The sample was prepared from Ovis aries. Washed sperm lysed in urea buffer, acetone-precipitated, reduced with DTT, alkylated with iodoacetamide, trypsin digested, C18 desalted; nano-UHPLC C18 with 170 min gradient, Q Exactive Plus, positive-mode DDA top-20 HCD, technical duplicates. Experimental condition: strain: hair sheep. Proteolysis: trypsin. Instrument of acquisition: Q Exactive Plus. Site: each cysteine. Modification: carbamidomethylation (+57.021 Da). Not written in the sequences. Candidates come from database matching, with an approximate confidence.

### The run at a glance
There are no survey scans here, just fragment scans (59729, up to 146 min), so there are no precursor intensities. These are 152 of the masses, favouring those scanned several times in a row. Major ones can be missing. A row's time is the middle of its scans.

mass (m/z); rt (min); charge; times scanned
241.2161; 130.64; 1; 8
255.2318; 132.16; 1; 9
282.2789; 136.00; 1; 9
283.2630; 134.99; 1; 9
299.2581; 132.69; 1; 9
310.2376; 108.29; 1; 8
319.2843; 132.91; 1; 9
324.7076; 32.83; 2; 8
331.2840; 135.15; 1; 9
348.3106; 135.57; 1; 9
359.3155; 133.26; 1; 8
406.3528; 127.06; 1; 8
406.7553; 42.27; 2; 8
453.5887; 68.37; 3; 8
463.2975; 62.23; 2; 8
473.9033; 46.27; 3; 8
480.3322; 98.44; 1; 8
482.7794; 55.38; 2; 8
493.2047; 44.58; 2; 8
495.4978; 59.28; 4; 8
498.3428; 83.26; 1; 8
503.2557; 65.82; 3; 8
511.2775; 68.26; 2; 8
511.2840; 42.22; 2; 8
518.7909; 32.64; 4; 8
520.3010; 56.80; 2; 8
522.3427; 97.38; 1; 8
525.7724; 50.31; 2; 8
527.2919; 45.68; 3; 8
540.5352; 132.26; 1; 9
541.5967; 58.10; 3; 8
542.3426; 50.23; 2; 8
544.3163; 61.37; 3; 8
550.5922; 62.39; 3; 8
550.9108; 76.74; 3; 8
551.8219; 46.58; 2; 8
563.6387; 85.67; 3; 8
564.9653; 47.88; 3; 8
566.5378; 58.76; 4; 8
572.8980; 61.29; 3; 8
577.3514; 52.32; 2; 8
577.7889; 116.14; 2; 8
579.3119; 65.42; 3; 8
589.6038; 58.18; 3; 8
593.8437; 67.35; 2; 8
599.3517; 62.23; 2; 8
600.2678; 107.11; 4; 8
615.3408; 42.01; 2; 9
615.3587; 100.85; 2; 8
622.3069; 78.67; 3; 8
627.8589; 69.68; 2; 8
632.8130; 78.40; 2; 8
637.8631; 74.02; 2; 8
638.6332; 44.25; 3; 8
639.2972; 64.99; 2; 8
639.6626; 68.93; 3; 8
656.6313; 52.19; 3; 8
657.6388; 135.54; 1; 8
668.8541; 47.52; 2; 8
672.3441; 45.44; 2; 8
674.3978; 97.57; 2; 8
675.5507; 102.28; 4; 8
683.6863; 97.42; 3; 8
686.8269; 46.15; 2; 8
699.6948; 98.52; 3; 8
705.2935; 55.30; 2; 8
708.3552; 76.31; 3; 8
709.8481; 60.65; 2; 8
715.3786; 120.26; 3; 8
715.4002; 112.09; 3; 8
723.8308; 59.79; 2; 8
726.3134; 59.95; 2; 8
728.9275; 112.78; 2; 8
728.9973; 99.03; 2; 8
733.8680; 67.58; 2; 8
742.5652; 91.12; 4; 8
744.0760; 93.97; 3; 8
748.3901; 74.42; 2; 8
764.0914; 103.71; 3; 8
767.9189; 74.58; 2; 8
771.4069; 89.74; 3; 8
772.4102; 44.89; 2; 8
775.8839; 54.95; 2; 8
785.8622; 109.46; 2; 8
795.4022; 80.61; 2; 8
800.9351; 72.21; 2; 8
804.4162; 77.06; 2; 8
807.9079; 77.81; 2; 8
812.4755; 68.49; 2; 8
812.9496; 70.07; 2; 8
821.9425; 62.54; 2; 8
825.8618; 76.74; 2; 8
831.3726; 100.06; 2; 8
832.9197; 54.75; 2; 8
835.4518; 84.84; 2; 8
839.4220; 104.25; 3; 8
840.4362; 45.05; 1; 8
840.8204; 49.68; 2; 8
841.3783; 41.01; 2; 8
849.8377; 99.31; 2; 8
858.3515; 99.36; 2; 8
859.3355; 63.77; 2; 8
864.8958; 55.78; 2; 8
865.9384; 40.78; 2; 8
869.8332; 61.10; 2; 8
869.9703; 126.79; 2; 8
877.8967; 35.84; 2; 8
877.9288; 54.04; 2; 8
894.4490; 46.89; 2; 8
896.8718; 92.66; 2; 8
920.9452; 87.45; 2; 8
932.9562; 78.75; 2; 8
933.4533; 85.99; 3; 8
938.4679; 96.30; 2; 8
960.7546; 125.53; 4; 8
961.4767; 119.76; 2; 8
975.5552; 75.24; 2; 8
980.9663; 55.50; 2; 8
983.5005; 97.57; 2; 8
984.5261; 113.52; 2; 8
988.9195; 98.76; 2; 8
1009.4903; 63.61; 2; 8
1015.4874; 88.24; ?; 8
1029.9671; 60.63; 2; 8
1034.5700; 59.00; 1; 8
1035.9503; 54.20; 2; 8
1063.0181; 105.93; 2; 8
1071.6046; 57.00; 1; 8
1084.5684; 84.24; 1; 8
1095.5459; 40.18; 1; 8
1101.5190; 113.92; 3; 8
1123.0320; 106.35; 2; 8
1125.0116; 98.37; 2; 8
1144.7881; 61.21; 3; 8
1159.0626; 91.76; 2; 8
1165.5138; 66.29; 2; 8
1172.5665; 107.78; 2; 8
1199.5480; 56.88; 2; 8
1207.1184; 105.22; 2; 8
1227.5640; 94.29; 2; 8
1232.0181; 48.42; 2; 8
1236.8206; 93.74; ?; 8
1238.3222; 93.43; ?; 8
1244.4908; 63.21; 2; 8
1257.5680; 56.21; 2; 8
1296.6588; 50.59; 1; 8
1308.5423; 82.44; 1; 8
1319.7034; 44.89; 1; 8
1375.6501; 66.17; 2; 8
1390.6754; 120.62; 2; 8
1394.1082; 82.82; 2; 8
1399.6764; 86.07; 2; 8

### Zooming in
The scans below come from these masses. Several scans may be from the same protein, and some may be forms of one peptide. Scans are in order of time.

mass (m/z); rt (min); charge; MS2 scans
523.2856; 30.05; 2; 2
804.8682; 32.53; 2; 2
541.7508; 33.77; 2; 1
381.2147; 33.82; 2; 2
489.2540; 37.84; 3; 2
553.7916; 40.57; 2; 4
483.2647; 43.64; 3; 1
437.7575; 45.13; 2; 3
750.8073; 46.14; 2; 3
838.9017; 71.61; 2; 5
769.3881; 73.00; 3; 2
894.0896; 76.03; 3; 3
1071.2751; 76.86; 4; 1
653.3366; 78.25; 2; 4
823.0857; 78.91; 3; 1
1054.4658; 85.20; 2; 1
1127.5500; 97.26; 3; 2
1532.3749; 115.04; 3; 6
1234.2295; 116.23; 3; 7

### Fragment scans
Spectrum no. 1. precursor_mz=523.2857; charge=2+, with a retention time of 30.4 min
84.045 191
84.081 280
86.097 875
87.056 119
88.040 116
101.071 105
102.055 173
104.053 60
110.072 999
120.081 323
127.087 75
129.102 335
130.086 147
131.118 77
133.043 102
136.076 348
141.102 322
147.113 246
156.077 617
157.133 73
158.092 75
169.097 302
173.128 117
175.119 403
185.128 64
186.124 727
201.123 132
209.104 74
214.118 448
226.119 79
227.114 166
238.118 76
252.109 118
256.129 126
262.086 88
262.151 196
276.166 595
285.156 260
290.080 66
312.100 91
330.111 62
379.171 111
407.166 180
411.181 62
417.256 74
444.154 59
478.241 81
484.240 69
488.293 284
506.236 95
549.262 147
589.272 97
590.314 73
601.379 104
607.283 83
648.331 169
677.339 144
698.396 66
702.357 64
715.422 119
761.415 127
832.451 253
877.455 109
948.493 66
Best hit: NVALVTGDTR 99%
Peak assignments:
86.097 → L/I immonium
87.056 → a1
88.040 → D immonium
158.092 → y1-17
175.119 → y1
186.124 → a2
214.118 → b2
276.166 → y2
285.156 → b3
549.262 → y5
648.331 → y6
761.415 → y7
832.451 → y8

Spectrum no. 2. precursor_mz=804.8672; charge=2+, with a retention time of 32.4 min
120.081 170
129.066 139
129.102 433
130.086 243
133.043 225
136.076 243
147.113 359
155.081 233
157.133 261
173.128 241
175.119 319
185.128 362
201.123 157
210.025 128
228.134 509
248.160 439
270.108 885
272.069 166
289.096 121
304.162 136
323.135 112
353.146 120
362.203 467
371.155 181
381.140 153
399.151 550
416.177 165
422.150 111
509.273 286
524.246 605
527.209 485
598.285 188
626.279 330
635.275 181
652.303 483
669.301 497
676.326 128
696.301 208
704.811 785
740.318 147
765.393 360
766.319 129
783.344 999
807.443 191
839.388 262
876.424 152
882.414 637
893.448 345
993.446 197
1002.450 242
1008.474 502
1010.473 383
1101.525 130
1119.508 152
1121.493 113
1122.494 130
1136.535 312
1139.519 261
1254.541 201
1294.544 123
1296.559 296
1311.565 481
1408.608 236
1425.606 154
Best hit: LSPGDEQVNCFNTK 99%
Peak assignments:
120.081 → F immonium
129.102 → y1-18
130.086 → y1-17
133.043 → C(cam) immonium
147.113 → y1
155.081 → internal PG
173.128 → a2
201.123 → b2
228.134 → internal QV
248.160 → y2
270.108 → internal PGD
362.203 → y3
399.151 → internal PGDE
422.150 → internal NCF
509.273 → y4
527.209 → internal PGDEQ
626.279 → internal PGDEQV
669.301 → y5
696.301 → y12-17^2
704.811 → y12^2
766.319 → y6-17
783.344 → y6
882.414 → y7
993.446 → y8-17
1010.473 → y8
1122.494 → y9-17
1139.519 → y9
1254.541 → y10
1294.544 → y11-17
1311.565 → y11
1408.608 → y12
Looks chimeric with: LAECQDQLQGYER, 2+, precursor 805.37. Ions: y1 175.119, b2 185.128, y2 304.162, y4 524.246, y5 652.303, y6 765.393, y7 893.448, y8 1008.474, y9 1136.535, y10 1296.559, y11 1425.606

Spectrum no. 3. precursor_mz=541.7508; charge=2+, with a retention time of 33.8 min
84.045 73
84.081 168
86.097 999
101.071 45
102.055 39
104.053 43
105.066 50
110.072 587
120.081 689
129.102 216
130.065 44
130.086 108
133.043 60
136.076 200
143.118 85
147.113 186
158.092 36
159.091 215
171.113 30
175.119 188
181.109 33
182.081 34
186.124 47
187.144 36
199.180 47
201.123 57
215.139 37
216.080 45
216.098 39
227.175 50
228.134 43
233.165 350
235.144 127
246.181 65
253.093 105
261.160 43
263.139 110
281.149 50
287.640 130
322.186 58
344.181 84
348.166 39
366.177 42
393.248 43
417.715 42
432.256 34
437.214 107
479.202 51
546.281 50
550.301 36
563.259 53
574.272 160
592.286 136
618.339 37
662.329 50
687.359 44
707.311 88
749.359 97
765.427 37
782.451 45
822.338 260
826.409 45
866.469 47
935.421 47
Best hit: FIDDLCGSR 99%
Peak assignments:
86.097 → L/I immonium
120.081 → F immonium
133.043 → C(cam) immonium
158.092 → y1-17
175.119 → y1
233.165 → a2
261.160 → b2
287.640 → y5-18^2
479.202 → y4
574.272 → y5-18
592.286 → y5
707.311 → y6
822.338 → y7
935.421 → y8

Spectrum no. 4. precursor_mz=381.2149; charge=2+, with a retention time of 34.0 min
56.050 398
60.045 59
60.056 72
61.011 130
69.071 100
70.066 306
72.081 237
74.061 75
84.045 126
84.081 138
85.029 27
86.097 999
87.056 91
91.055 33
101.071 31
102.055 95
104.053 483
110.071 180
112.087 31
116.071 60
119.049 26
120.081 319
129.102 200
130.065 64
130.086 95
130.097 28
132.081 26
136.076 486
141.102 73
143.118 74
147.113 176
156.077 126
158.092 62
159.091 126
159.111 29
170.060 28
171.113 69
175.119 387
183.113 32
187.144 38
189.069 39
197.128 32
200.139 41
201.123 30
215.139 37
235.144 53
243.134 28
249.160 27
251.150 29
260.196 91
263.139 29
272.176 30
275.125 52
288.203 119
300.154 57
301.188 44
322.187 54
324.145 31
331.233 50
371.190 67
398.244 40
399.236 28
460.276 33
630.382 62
Best hit: MGLEALK 90%
Peak assignments:
84.045 → E-18 immonium
84.081 → K-17 immonium
86.097 → L/I immonium
102.055 → E immonium
104.053 → M immonium
129.102 → y1-18
130.086 → y1-17
147.113 → y1
189.069 → b2
260.196 → y2
300.154 → internal GLE
331.233 → y3
371.190 → internal GLEA
460.276 → y4
630.382 → y6

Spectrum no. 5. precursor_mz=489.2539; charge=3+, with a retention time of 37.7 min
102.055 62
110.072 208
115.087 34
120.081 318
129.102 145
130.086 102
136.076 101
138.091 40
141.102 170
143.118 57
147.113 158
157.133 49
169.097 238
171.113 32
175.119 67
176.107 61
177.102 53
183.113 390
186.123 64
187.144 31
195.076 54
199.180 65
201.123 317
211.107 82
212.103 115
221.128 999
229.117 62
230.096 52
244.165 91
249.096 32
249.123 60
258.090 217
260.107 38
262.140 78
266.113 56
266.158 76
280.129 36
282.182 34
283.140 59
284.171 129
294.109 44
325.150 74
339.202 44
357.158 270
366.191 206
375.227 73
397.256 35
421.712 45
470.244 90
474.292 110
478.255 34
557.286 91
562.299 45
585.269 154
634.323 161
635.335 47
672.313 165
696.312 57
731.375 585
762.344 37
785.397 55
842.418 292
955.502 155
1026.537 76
Best hit: EVNPALGIDCLHK 99%
Peak assignments:
102.055 → a1
110.072 → H immonium
129.102 → y1-18
130.086 → y1-17
147.113 → y1
201.123 → a2
211.107 → b2-18
229.117 → b2
282.182 → internal PAL
283.140 → internal NPA
284.171 → y2
325.150 → b3-18
339.202 → internal PALG
397.256 → y3
421.712 → y7^2
478.255 → y8^2
557.286 → y4
562.299 → y10^2
672.313 → y5
785.397 → y6
842.418 → y7
955.502 → y8
1026.537 → y9

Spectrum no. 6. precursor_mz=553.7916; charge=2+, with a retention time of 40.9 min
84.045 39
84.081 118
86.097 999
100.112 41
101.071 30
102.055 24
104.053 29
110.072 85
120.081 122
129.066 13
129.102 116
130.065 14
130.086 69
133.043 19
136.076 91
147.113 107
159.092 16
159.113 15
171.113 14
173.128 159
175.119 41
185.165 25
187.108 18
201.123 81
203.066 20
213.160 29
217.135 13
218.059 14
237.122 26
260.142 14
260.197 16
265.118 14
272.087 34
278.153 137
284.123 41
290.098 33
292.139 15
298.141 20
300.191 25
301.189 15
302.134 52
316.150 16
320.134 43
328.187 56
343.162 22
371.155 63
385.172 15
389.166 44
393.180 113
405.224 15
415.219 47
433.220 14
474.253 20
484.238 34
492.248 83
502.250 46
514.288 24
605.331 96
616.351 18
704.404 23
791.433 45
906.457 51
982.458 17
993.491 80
Best hit: ISDSVLVDMK 99%
Peak assignments:
84.081 → K-17 immonium
86.097 → L/I immonium
104.053 → M immonium
129.102 → y1-18
130.086 → y1-17
147.113 → y1
159.113 → internal SV-28
173.128 → a2
185.165 → internal VL-28
187.108 → internal SV
201.123 → b2
203.066 → internal SD
213.160 → internal VL
260.142 → y2-18
272.087 → internal SDS-18
278.153 → y2
284.123 → internal DSV-18
290.098 → internal SDS
298.141 → b3-18
300.191 → internal SVL
302.134 → internal DSV
316.150 → b3
328.187 → internal LVD
385.172 → b4-18
389.166 → internal SDSV
393.180 → y3
415.219 → internal DSVL
474.253 → a5
484.238 → b5-18
492.248 → y4
502.250 → b5
605.331 → y5
704.404 → y6
791.433 → y7
906.457 → y8
993.491 → y9

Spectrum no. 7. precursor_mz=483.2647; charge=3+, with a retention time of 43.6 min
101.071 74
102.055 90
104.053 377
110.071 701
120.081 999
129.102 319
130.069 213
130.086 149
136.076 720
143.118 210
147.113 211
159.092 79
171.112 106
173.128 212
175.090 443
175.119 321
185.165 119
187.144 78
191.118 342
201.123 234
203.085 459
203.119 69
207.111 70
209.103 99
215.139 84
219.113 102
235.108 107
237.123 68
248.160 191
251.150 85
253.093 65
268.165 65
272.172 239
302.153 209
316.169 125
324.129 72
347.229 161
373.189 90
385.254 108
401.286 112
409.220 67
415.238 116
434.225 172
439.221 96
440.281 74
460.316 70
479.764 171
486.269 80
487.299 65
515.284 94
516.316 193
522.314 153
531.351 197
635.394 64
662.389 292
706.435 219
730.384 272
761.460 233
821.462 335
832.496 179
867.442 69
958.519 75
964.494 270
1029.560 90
Best hit: AFSIAHDALHIPR 99%
Peak assignments:
110.071 → H immonium
120.081 → F immonium
175.119 → y1
191.118 → a2
219.113 → b2
272.172 → y2
324.129 → internal AHD
385.254 → y3
409.220 → internal SIAH
479.764 → y8^2
515.284 → y9^2
522.314 → y4
635.394 → y5
706.435 → y6
821.462 → y7
958.519 → y8
1029.560 → y9

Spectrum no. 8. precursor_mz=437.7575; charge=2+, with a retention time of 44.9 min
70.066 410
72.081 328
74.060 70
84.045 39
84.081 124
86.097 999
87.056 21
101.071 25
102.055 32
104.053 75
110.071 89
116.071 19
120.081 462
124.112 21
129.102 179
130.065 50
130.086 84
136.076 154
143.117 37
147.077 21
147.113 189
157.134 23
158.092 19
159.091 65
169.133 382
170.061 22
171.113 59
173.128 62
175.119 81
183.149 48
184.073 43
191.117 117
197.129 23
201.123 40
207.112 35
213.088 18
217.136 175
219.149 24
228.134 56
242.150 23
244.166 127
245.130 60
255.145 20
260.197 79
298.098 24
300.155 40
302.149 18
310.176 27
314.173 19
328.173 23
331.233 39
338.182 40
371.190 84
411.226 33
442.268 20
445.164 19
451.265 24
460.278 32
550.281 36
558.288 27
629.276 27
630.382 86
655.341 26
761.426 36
Relative to scan 4, this peptide measures about 113.09 Da heavier. Recurring here: that scan's y1, y2, y3, y4 and y6. Moved by the same mass: scan 4's b2 to 302.149 (b3 here).
Best hit: LMGLEALK 99%
Peak assignments:
84.045 → E-18 immonium
84.081 → K-17 immonium
86.097 → L/I immonium
102.055 → E immonium
104.053 → M immonium
129.102 → y1-18
130.086 → y1-17
147.113 → y1
217.136 → a2
245.130 → b2
260.197 → y2
300.155 → internal GLE
302.149 → b3
314.173 → internal LEA
331.233 → y3
371.190 → internal GLEA
442.268 → y4-18
460.278 → y4
630.382 → y6
761.426 → y7

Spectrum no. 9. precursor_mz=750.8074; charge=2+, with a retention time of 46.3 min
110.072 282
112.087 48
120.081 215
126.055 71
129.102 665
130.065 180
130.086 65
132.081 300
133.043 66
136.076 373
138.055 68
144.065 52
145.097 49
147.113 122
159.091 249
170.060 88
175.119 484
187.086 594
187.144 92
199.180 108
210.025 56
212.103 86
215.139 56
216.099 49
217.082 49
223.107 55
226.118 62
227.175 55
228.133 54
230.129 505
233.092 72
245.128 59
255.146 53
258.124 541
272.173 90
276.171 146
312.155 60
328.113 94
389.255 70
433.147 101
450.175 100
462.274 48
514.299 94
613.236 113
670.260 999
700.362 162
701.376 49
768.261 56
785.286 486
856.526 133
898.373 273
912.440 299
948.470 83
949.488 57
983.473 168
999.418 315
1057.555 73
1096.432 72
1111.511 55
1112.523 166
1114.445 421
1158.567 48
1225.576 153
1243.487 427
Best hit: AWEDTLDGYCDR 99%
Peak assignments:
112.087 → R-17 immonium
133.043 → C(cam) immonium
136.076 → Y immonium
159.091 → W immonium
175.119 → y1
187.144 → internal TL-28
215.139 → internal TL
217.082 → internal DT
230.129 → a2
258.124 → b2
433.147 → y3-17
450.175 → y3
613.236 → y4
670.260 → y5
768.261 → y6-17
785.286 → y6
898.373 → y7
999.418 → y8
1096.432 → y9-18
1114.445 → y9
1243.487 → y10
Looks chimeric with: FKLEAPDADELPR, 2+, precursor 750.89. Ions: y2 272.173, b2 276.171, b3 389.255, y4 514.299, y6 700.362, y8 912.440, y9 983.473, y10 1112.523

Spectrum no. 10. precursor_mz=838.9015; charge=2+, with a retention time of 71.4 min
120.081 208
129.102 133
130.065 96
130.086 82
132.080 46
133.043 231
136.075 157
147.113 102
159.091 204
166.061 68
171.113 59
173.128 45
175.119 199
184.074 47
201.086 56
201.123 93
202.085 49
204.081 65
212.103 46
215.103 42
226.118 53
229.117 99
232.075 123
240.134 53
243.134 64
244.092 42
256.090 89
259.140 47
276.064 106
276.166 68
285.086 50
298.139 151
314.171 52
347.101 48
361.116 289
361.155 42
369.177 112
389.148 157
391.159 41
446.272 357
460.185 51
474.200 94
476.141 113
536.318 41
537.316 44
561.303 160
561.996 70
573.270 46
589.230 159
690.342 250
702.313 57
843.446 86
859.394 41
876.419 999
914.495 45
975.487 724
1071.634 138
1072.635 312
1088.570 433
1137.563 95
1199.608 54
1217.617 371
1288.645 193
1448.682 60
Best hit: LDCAELVWEDAVTR 99%
Peak assignments:
133.043 → C(cam) immonium
159.091 → W immonium
171.113 → internal AV
175.119 → y1
201.086 → internal AE
201.123 → a2
204.081 → internal CA-28
229.117 → b2
232.075 → internal CA
243.134 → internal EL
259.140 → y2-17
276.064 → internal DC
276.166 → y2
314.171 → internal AEL
347.101 → internal DCA
361.116 → internal CAE
361.155 → a3
389.148 → b3
446.272 → y4
460.185 → b4
474.200 → internal CAEL
476.141 → internal DCAE
561.303 → y5
589.230 → b5
690.342 → y6
702.313 → b6
859.394 → y7-17
876.419 → y7
975.487 → y8
1088.570 → y9
1199.608 → y10-18
1217.617 → y10
1288.645 → y11
1448.682 → y12

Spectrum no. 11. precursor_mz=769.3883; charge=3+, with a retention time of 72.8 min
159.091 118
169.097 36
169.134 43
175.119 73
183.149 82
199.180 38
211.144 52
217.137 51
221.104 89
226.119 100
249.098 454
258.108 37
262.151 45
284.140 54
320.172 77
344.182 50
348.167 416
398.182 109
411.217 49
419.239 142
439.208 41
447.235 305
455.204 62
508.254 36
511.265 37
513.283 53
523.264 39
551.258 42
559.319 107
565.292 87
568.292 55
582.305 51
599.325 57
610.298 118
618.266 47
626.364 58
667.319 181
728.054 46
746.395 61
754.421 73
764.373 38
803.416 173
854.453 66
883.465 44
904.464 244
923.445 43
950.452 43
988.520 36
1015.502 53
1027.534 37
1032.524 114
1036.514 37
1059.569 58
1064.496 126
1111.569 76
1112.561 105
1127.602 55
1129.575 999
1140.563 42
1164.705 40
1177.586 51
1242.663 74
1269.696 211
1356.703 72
Best hit: [-17.0265]-QHVVYGPWNLPQTGFSHLSR 99%
Peak assignments:
159.091 → W immonium
175.119 → y1
183.149 → internal LP-28
211.144 → internal LP
221.104 → a2
226.119 → internal PQ
249.098 → b2
262.151 → y2
284.140 → internal PW
320.172 → a3
348.167 → b3
398.182 → internal PWN
419.239 → a4
447.235 → b4
455.204 → internal GPWN
508.254 → y9-17^2
511.265 → internal PWNL
565.292 → y10^2
582.305 → y5-17
599.325 → y5
610.298 → b5
667.319 → b6
746.395 → y6
764.373 → b7
803.416 → y7
904.464 → y8
950.452 → b8
1015.502 → y9-17
1032.524 → y9
1064.496 → b9
1111.569 → y10-18
1129.575 → y10
1177.586 → b10
1242.663 → y11
1356.703 → y12

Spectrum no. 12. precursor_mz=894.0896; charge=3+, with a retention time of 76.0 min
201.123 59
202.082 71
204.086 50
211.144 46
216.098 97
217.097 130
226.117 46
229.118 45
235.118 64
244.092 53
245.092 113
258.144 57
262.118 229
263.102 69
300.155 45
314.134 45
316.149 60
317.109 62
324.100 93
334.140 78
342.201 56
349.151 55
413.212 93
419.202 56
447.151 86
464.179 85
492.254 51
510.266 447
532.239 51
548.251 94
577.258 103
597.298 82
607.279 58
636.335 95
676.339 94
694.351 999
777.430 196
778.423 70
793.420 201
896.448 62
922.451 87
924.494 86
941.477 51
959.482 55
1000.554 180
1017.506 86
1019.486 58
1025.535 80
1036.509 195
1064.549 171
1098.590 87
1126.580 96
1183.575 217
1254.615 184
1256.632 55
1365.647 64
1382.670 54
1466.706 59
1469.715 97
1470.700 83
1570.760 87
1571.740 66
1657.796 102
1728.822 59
Best hit: FNSDLIDFASTSQAFNEVPSPHEK 99%
Peak assignments:
201.123 → internal DL-28
202.082 → internal NS
216.098 → internal SQ
229.118 → internal DL
235.118 → internal PH
244.092 → internal NE
245.092 → b2-17
258.144 → y2-18
262.118 → b2
263.102 → internal DF
316.149 → internal SDL
317.109 → internal NSD
334.140 → internal DFA
342.201 → internal DLI
349.151 → b3
413.212 → y3
419.202 → internal PSPH
447.151 → b4-17
464.179 → b4
492.254 → y4-18
510.266 → y4
577.258 → b5
597.298 → y5
676.339 → y6-18
694.351 → y6
793.420 → y7
922.451 → y8
1019.486 → y9-17
1036.509 → y9
1183.575 → y10
1254.615 → y11
1365.647 → y12-17
1382.670 → y12
1469.715 → y13
1570.760 → y14
1657.796 → y15
1728.822 → y16

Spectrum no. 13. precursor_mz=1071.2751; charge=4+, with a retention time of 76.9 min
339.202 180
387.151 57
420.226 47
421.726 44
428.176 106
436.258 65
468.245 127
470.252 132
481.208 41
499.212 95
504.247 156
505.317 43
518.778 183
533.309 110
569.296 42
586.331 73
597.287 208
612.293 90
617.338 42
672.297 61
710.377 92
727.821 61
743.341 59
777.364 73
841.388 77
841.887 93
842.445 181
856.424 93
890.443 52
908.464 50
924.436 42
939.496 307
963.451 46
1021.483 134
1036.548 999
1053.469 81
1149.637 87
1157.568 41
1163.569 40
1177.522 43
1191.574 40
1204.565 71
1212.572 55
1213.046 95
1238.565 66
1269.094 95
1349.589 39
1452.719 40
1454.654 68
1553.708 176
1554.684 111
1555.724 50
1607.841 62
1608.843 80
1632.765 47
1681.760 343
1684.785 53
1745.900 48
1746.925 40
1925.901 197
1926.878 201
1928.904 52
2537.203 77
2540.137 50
Best hit: SSQHSLHFEGQSEVQPFPSQDAIPLQEELPPPQLPMEK 90%
Peak assignments:
339.202 → internal PLQ
387.151 → internal QEE
420.226 → internal PPPQ
421.726 → y7^2
428.176 → internal PSQD
436.258 → internal PPQL
468.245 → internal PLQE
470.252 → y8^2
504.247 → y4
518.778 → y9^2
533.309 → internal PPPQL
597.287 → internal PLQEE
617.338 → y5
672.297 → internal PFPSQD
710.377 → internal PLQEEL
727.821 → b13^2
777.364 → b7
841.388 → b15^2
841.887 → b15^2 isotope
842.445 → y7
924.436 → b8
939.496 → y8
963.451 → b17^2
1036.548 → y9
1053.469 → b9
1149.637 → y10
1238.565 → b11
1269.094 → b23^2
1454.654 → b13
1553.708 → b14
1681.760 → b15
1745.900 → y15
1925.901 → b17
2537.203 → b23

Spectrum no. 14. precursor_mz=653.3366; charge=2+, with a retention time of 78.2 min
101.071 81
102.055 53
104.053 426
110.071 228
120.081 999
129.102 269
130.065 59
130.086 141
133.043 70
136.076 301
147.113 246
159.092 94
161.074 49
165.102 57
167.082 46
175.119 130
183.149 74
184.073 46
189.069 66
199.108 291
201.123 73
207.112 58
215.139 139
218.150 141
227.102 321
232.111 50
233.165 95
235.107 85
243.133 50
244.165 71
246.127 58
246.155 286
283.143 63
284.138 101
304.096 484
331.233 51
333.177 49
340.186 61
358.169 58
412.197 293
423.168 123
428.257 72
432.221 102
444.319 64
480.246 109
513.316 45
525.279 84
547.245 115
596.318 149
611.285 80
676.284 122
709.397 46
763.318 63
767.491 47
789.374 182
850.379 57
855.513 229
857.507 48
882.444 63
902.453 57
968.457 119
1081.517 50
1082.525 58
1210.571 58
Best hit: MGDFPWQIAIK 98%
Peak assignments:
101.071 → Q immonium
104.053 → M immonium
120.081 → F immonium
129.102 → y1-18
130.086 → y1-17
147.113 → y1
159.092 → W immonium
161.074 → a2
189.069 → b2
304.096 → b3
331.233 → y3
412.197 → internal PWQ
428.257 → y7^2
444.319 → y4
525.279 → internal PWQI
596.318 → internal PWQIA
709.397 → internal PWQIAI
855.513 → y7

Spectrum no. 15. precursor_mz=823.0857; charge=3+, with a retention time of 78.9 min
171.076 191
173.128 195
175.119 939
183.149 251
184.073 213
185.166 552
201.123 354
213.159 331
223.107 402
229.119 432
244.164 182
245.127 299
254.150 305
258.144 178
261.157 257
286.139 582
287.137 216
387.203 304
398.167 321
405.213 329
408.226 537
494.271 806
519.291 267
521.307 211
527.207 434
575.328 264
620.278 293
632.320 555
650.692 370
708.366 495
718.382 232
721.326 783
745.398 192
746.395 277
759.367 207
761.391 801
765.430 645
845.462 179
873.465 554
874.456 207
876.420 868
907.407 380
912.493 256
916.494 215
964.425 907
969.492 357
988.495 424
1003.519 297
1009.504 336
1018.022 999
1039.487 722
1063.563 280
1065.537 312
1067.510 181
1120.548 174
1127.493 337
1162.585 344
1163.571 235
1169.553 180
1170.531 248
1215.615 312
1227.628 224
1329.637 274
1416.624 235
Best hit: LDGFPPGRPSLDNLDQICLPSR 90%
Peak assignments:
175.119 → y1
201.123 → a2
229.119 → b2
245.127 → y2-17
258.144 → a3
286.139 → b3
387.203 → internal ICL
632.320 → y5
745.398 → y6
873.465 → y7
969.492 → y17^2
988.495 → y8
1009.504 → y18-17^2
1018.022 → y18^2
1215.615 → y10

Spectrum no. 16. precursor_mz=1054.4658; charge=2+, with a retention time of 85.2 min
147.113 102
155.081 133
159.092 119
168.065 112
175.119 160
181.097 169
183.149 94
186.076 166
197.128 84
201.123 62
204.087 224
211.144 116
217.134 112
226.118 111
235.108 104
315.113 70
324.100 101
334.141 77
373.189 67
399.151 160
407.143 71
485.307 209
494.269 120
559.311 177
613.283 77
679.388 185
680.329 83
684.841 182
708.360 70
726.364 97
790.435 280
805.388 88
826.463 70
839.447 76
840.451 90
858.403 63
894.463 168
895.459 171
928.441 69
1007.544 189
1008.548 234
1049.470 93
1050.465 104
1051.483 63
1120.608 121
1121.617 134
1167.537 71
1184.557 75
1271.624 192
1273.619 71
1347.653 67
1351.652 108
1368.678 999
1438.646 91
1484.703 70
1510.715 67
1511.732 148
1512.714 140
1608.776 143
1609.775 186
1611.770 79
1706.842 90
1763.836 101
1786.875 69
Best hit: YCTAEDPPSCTFPFLFR 90%
Peak assignments:
175.119 → y1
324.100 → b2
407.143 → b3-18
679.388 → y5
684.841 → y11^2
826.463 → y6
1271.624 → y10
1351.652 → y11-17
1368.678 → y11

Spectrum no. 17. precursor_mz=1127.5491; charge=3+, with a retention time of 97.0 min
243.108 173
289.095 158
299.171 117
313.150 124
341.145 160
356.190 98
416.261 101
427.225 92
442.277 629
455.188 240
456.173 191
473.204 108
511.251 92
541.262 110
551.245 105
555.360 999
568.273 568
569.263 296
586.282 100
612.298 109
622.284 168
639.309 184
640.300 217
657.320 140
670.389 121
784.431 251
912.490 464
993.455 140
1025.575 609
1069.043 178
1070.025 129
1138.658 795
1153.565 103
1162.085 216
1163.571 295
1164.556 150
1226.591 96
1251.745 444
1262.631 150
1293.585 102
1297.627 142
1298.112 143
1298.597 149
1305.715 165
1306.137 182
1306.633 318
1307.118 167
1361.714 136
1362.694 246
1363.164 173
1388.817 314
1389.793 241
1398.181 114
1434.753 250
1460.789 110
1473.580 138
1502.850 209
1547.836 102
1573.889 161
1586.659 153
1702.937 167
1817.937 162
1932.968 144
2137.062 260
Best hit: ETGANLAICQWGFDDEANHLLLQNDLPAVR 99%
Peak assignments:
243.108 → internal QN
289.095 → internal CQ
299.171 → internal ANL
341.145 → b4-18
356.190 → internal LQN
442.277 → y4
455.188 → b5-18
456.173 → b5-17
473.204 → b5
555.360 → y5
568.273 → b6-18
569.263 → b6-17
586.282 → b6
639.309 → b7-18
640.300 → b7-17
657.320 → b7
670.389 → y6
784.431 → y7
912.490 → y8
1025.575 → y9
1069.043 → y19^2
1138.658 → y10
1153.565 → y20-17^2
1162.085 → y20^2
1251.745 → y11
1297.627 → y22-17^2
1306.137 → y22^2
1306.633 → y22^2 isotope
1388.817 → y12
1398.181 → y24^2
1502.850 → y13
1573.889 → y14
1702.937 → y15
1817.937 → y16
1932.968 → y17
2137.062 → y19

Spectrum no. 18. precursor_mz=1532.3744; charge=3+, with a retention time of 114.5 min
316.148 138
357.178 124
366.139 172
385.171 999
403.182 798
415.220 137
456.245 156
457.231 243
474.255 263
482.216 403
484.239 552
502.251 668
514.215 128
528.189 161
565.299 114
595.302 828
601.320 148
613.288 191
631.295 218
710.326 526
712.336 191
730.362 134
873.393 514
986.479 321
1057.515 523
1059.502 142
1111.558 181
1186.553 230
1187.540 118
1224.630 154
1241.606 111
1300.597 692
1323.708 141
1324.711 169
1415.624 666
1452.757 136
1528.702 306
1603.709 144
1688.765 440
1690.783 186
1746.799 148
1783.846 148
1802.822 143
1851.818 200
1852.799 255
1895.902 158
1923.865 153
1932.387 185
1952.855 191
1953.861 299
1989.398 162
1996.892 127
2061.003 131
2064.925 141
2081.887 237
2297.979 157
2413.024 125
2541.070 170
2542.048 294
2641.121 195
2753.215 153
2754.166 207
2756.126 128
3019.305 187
Best hit: unidentified

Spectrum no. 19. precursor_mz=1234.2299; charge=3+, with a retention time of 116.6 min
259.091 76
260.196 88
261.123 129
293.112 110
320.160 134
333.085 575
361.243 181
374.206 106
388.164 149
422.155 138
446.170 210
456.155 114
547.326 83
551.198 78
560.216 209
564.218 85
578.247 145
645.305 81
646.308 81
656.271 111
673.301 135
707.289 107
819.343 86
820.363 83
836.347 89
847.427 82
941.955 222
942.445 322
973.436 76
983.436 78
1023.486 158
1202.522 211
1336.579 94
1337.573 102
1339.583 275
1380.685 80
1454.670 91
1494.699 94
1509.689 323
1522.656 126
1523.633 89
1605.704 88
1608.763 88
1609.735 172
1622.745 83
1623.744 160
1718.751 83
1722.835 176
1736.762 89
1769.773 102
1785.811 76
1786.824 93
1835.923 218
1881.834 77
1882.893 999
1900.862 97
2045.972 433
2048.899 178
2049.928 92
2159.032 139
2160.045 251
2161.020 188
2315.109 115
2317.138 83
Best hit: no peptide assigned

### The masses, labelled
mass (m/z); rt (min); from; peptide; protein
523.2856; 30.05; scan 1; NVALVTGDTR; Extracellular matrix protein 1 (A0A836AM15)
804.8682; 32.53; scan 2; LSPGDEQVNCFNTK; Extracellular matrix protein 1 (A0A836AM15)
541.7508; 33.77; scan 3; FIDDLCGSR; Extracellular matrix protein 1 (A0A836AM15)
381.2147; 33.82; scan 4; MGLEALK; CCT5
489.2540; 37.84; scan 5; EVNPALGIDCLHK; CCT5
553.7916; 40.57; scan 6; ISDSVLVDMK; CCT5
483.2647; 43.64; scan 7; AFSIAHDALHIPR; CLMN
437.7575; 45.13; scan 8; LMGLEALK; CCT5
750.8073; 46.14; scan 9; AWEDTLDGYCDR; Extracellular matrix protein 1 (A0A836AM15)
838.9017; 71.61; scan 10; LDCAELVWEDAVTR; Extracellular matrix protein 1 (A0A836AM15)
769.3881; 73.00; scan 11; [-17.0265]-QHVVYGPWNLPQTGFSHLSR; Extracellular matrix protein 1 (A0A836AM15)
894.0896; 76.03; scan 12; FNSDLIDFASTSQAFNEVPSPHEK; CLMN
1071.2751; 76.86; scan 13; SSQHSLHFEGQSEVQPFPSQDAIPLQEELPPPQLPMEK; Extracellular matrix protein 1 (A0A836AM15)
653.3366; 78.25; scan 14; MGDFPWQIAIK; CFI
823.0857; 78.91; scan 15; LDGFPPGRPSLDNLDQICLPSR; Extracellular matrix protein 1 (A0A836AM15)
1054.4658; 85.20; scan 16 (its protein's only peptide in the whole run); YCTAEDPPSCTFPFLFR; Uncharacterized protein (A0AC11D1N8) (rests on one peptide)
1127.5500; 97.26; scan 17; ETGANLAICQWGFDDEANHLLLQNDLPAVR; CCT5
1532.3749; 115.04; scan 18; unknown; -
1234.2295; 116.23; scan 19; unknown; -

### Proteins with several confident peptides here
- Scans 1, 2, 3, 9, 10, 11, 13 and 15: 8 peptides of Extracellular matrix protein 1 (JEQ12_000810, A0A836AM15). These scans cover residues 712-749, 813-854, 879-892, 1010-1021, 1117-1125, 1138-1151 and 1155-1164 of its 1189 residues.
- Scans 4, 5, 6, 8 and 17: 5 peptides of Chaperonin containing TCP1 subunit 5 (CCT5, A0AC11CBW8). These scans cover residues 28-35, 151-160, 294-323 and 484-496 of its 541 residues.
- Scans 7 and 12: 2 peptides of Calmin (CLMN, A0AC11BKJ0). These scans cover residues 250-262 and 573-596 of its 1039 residues.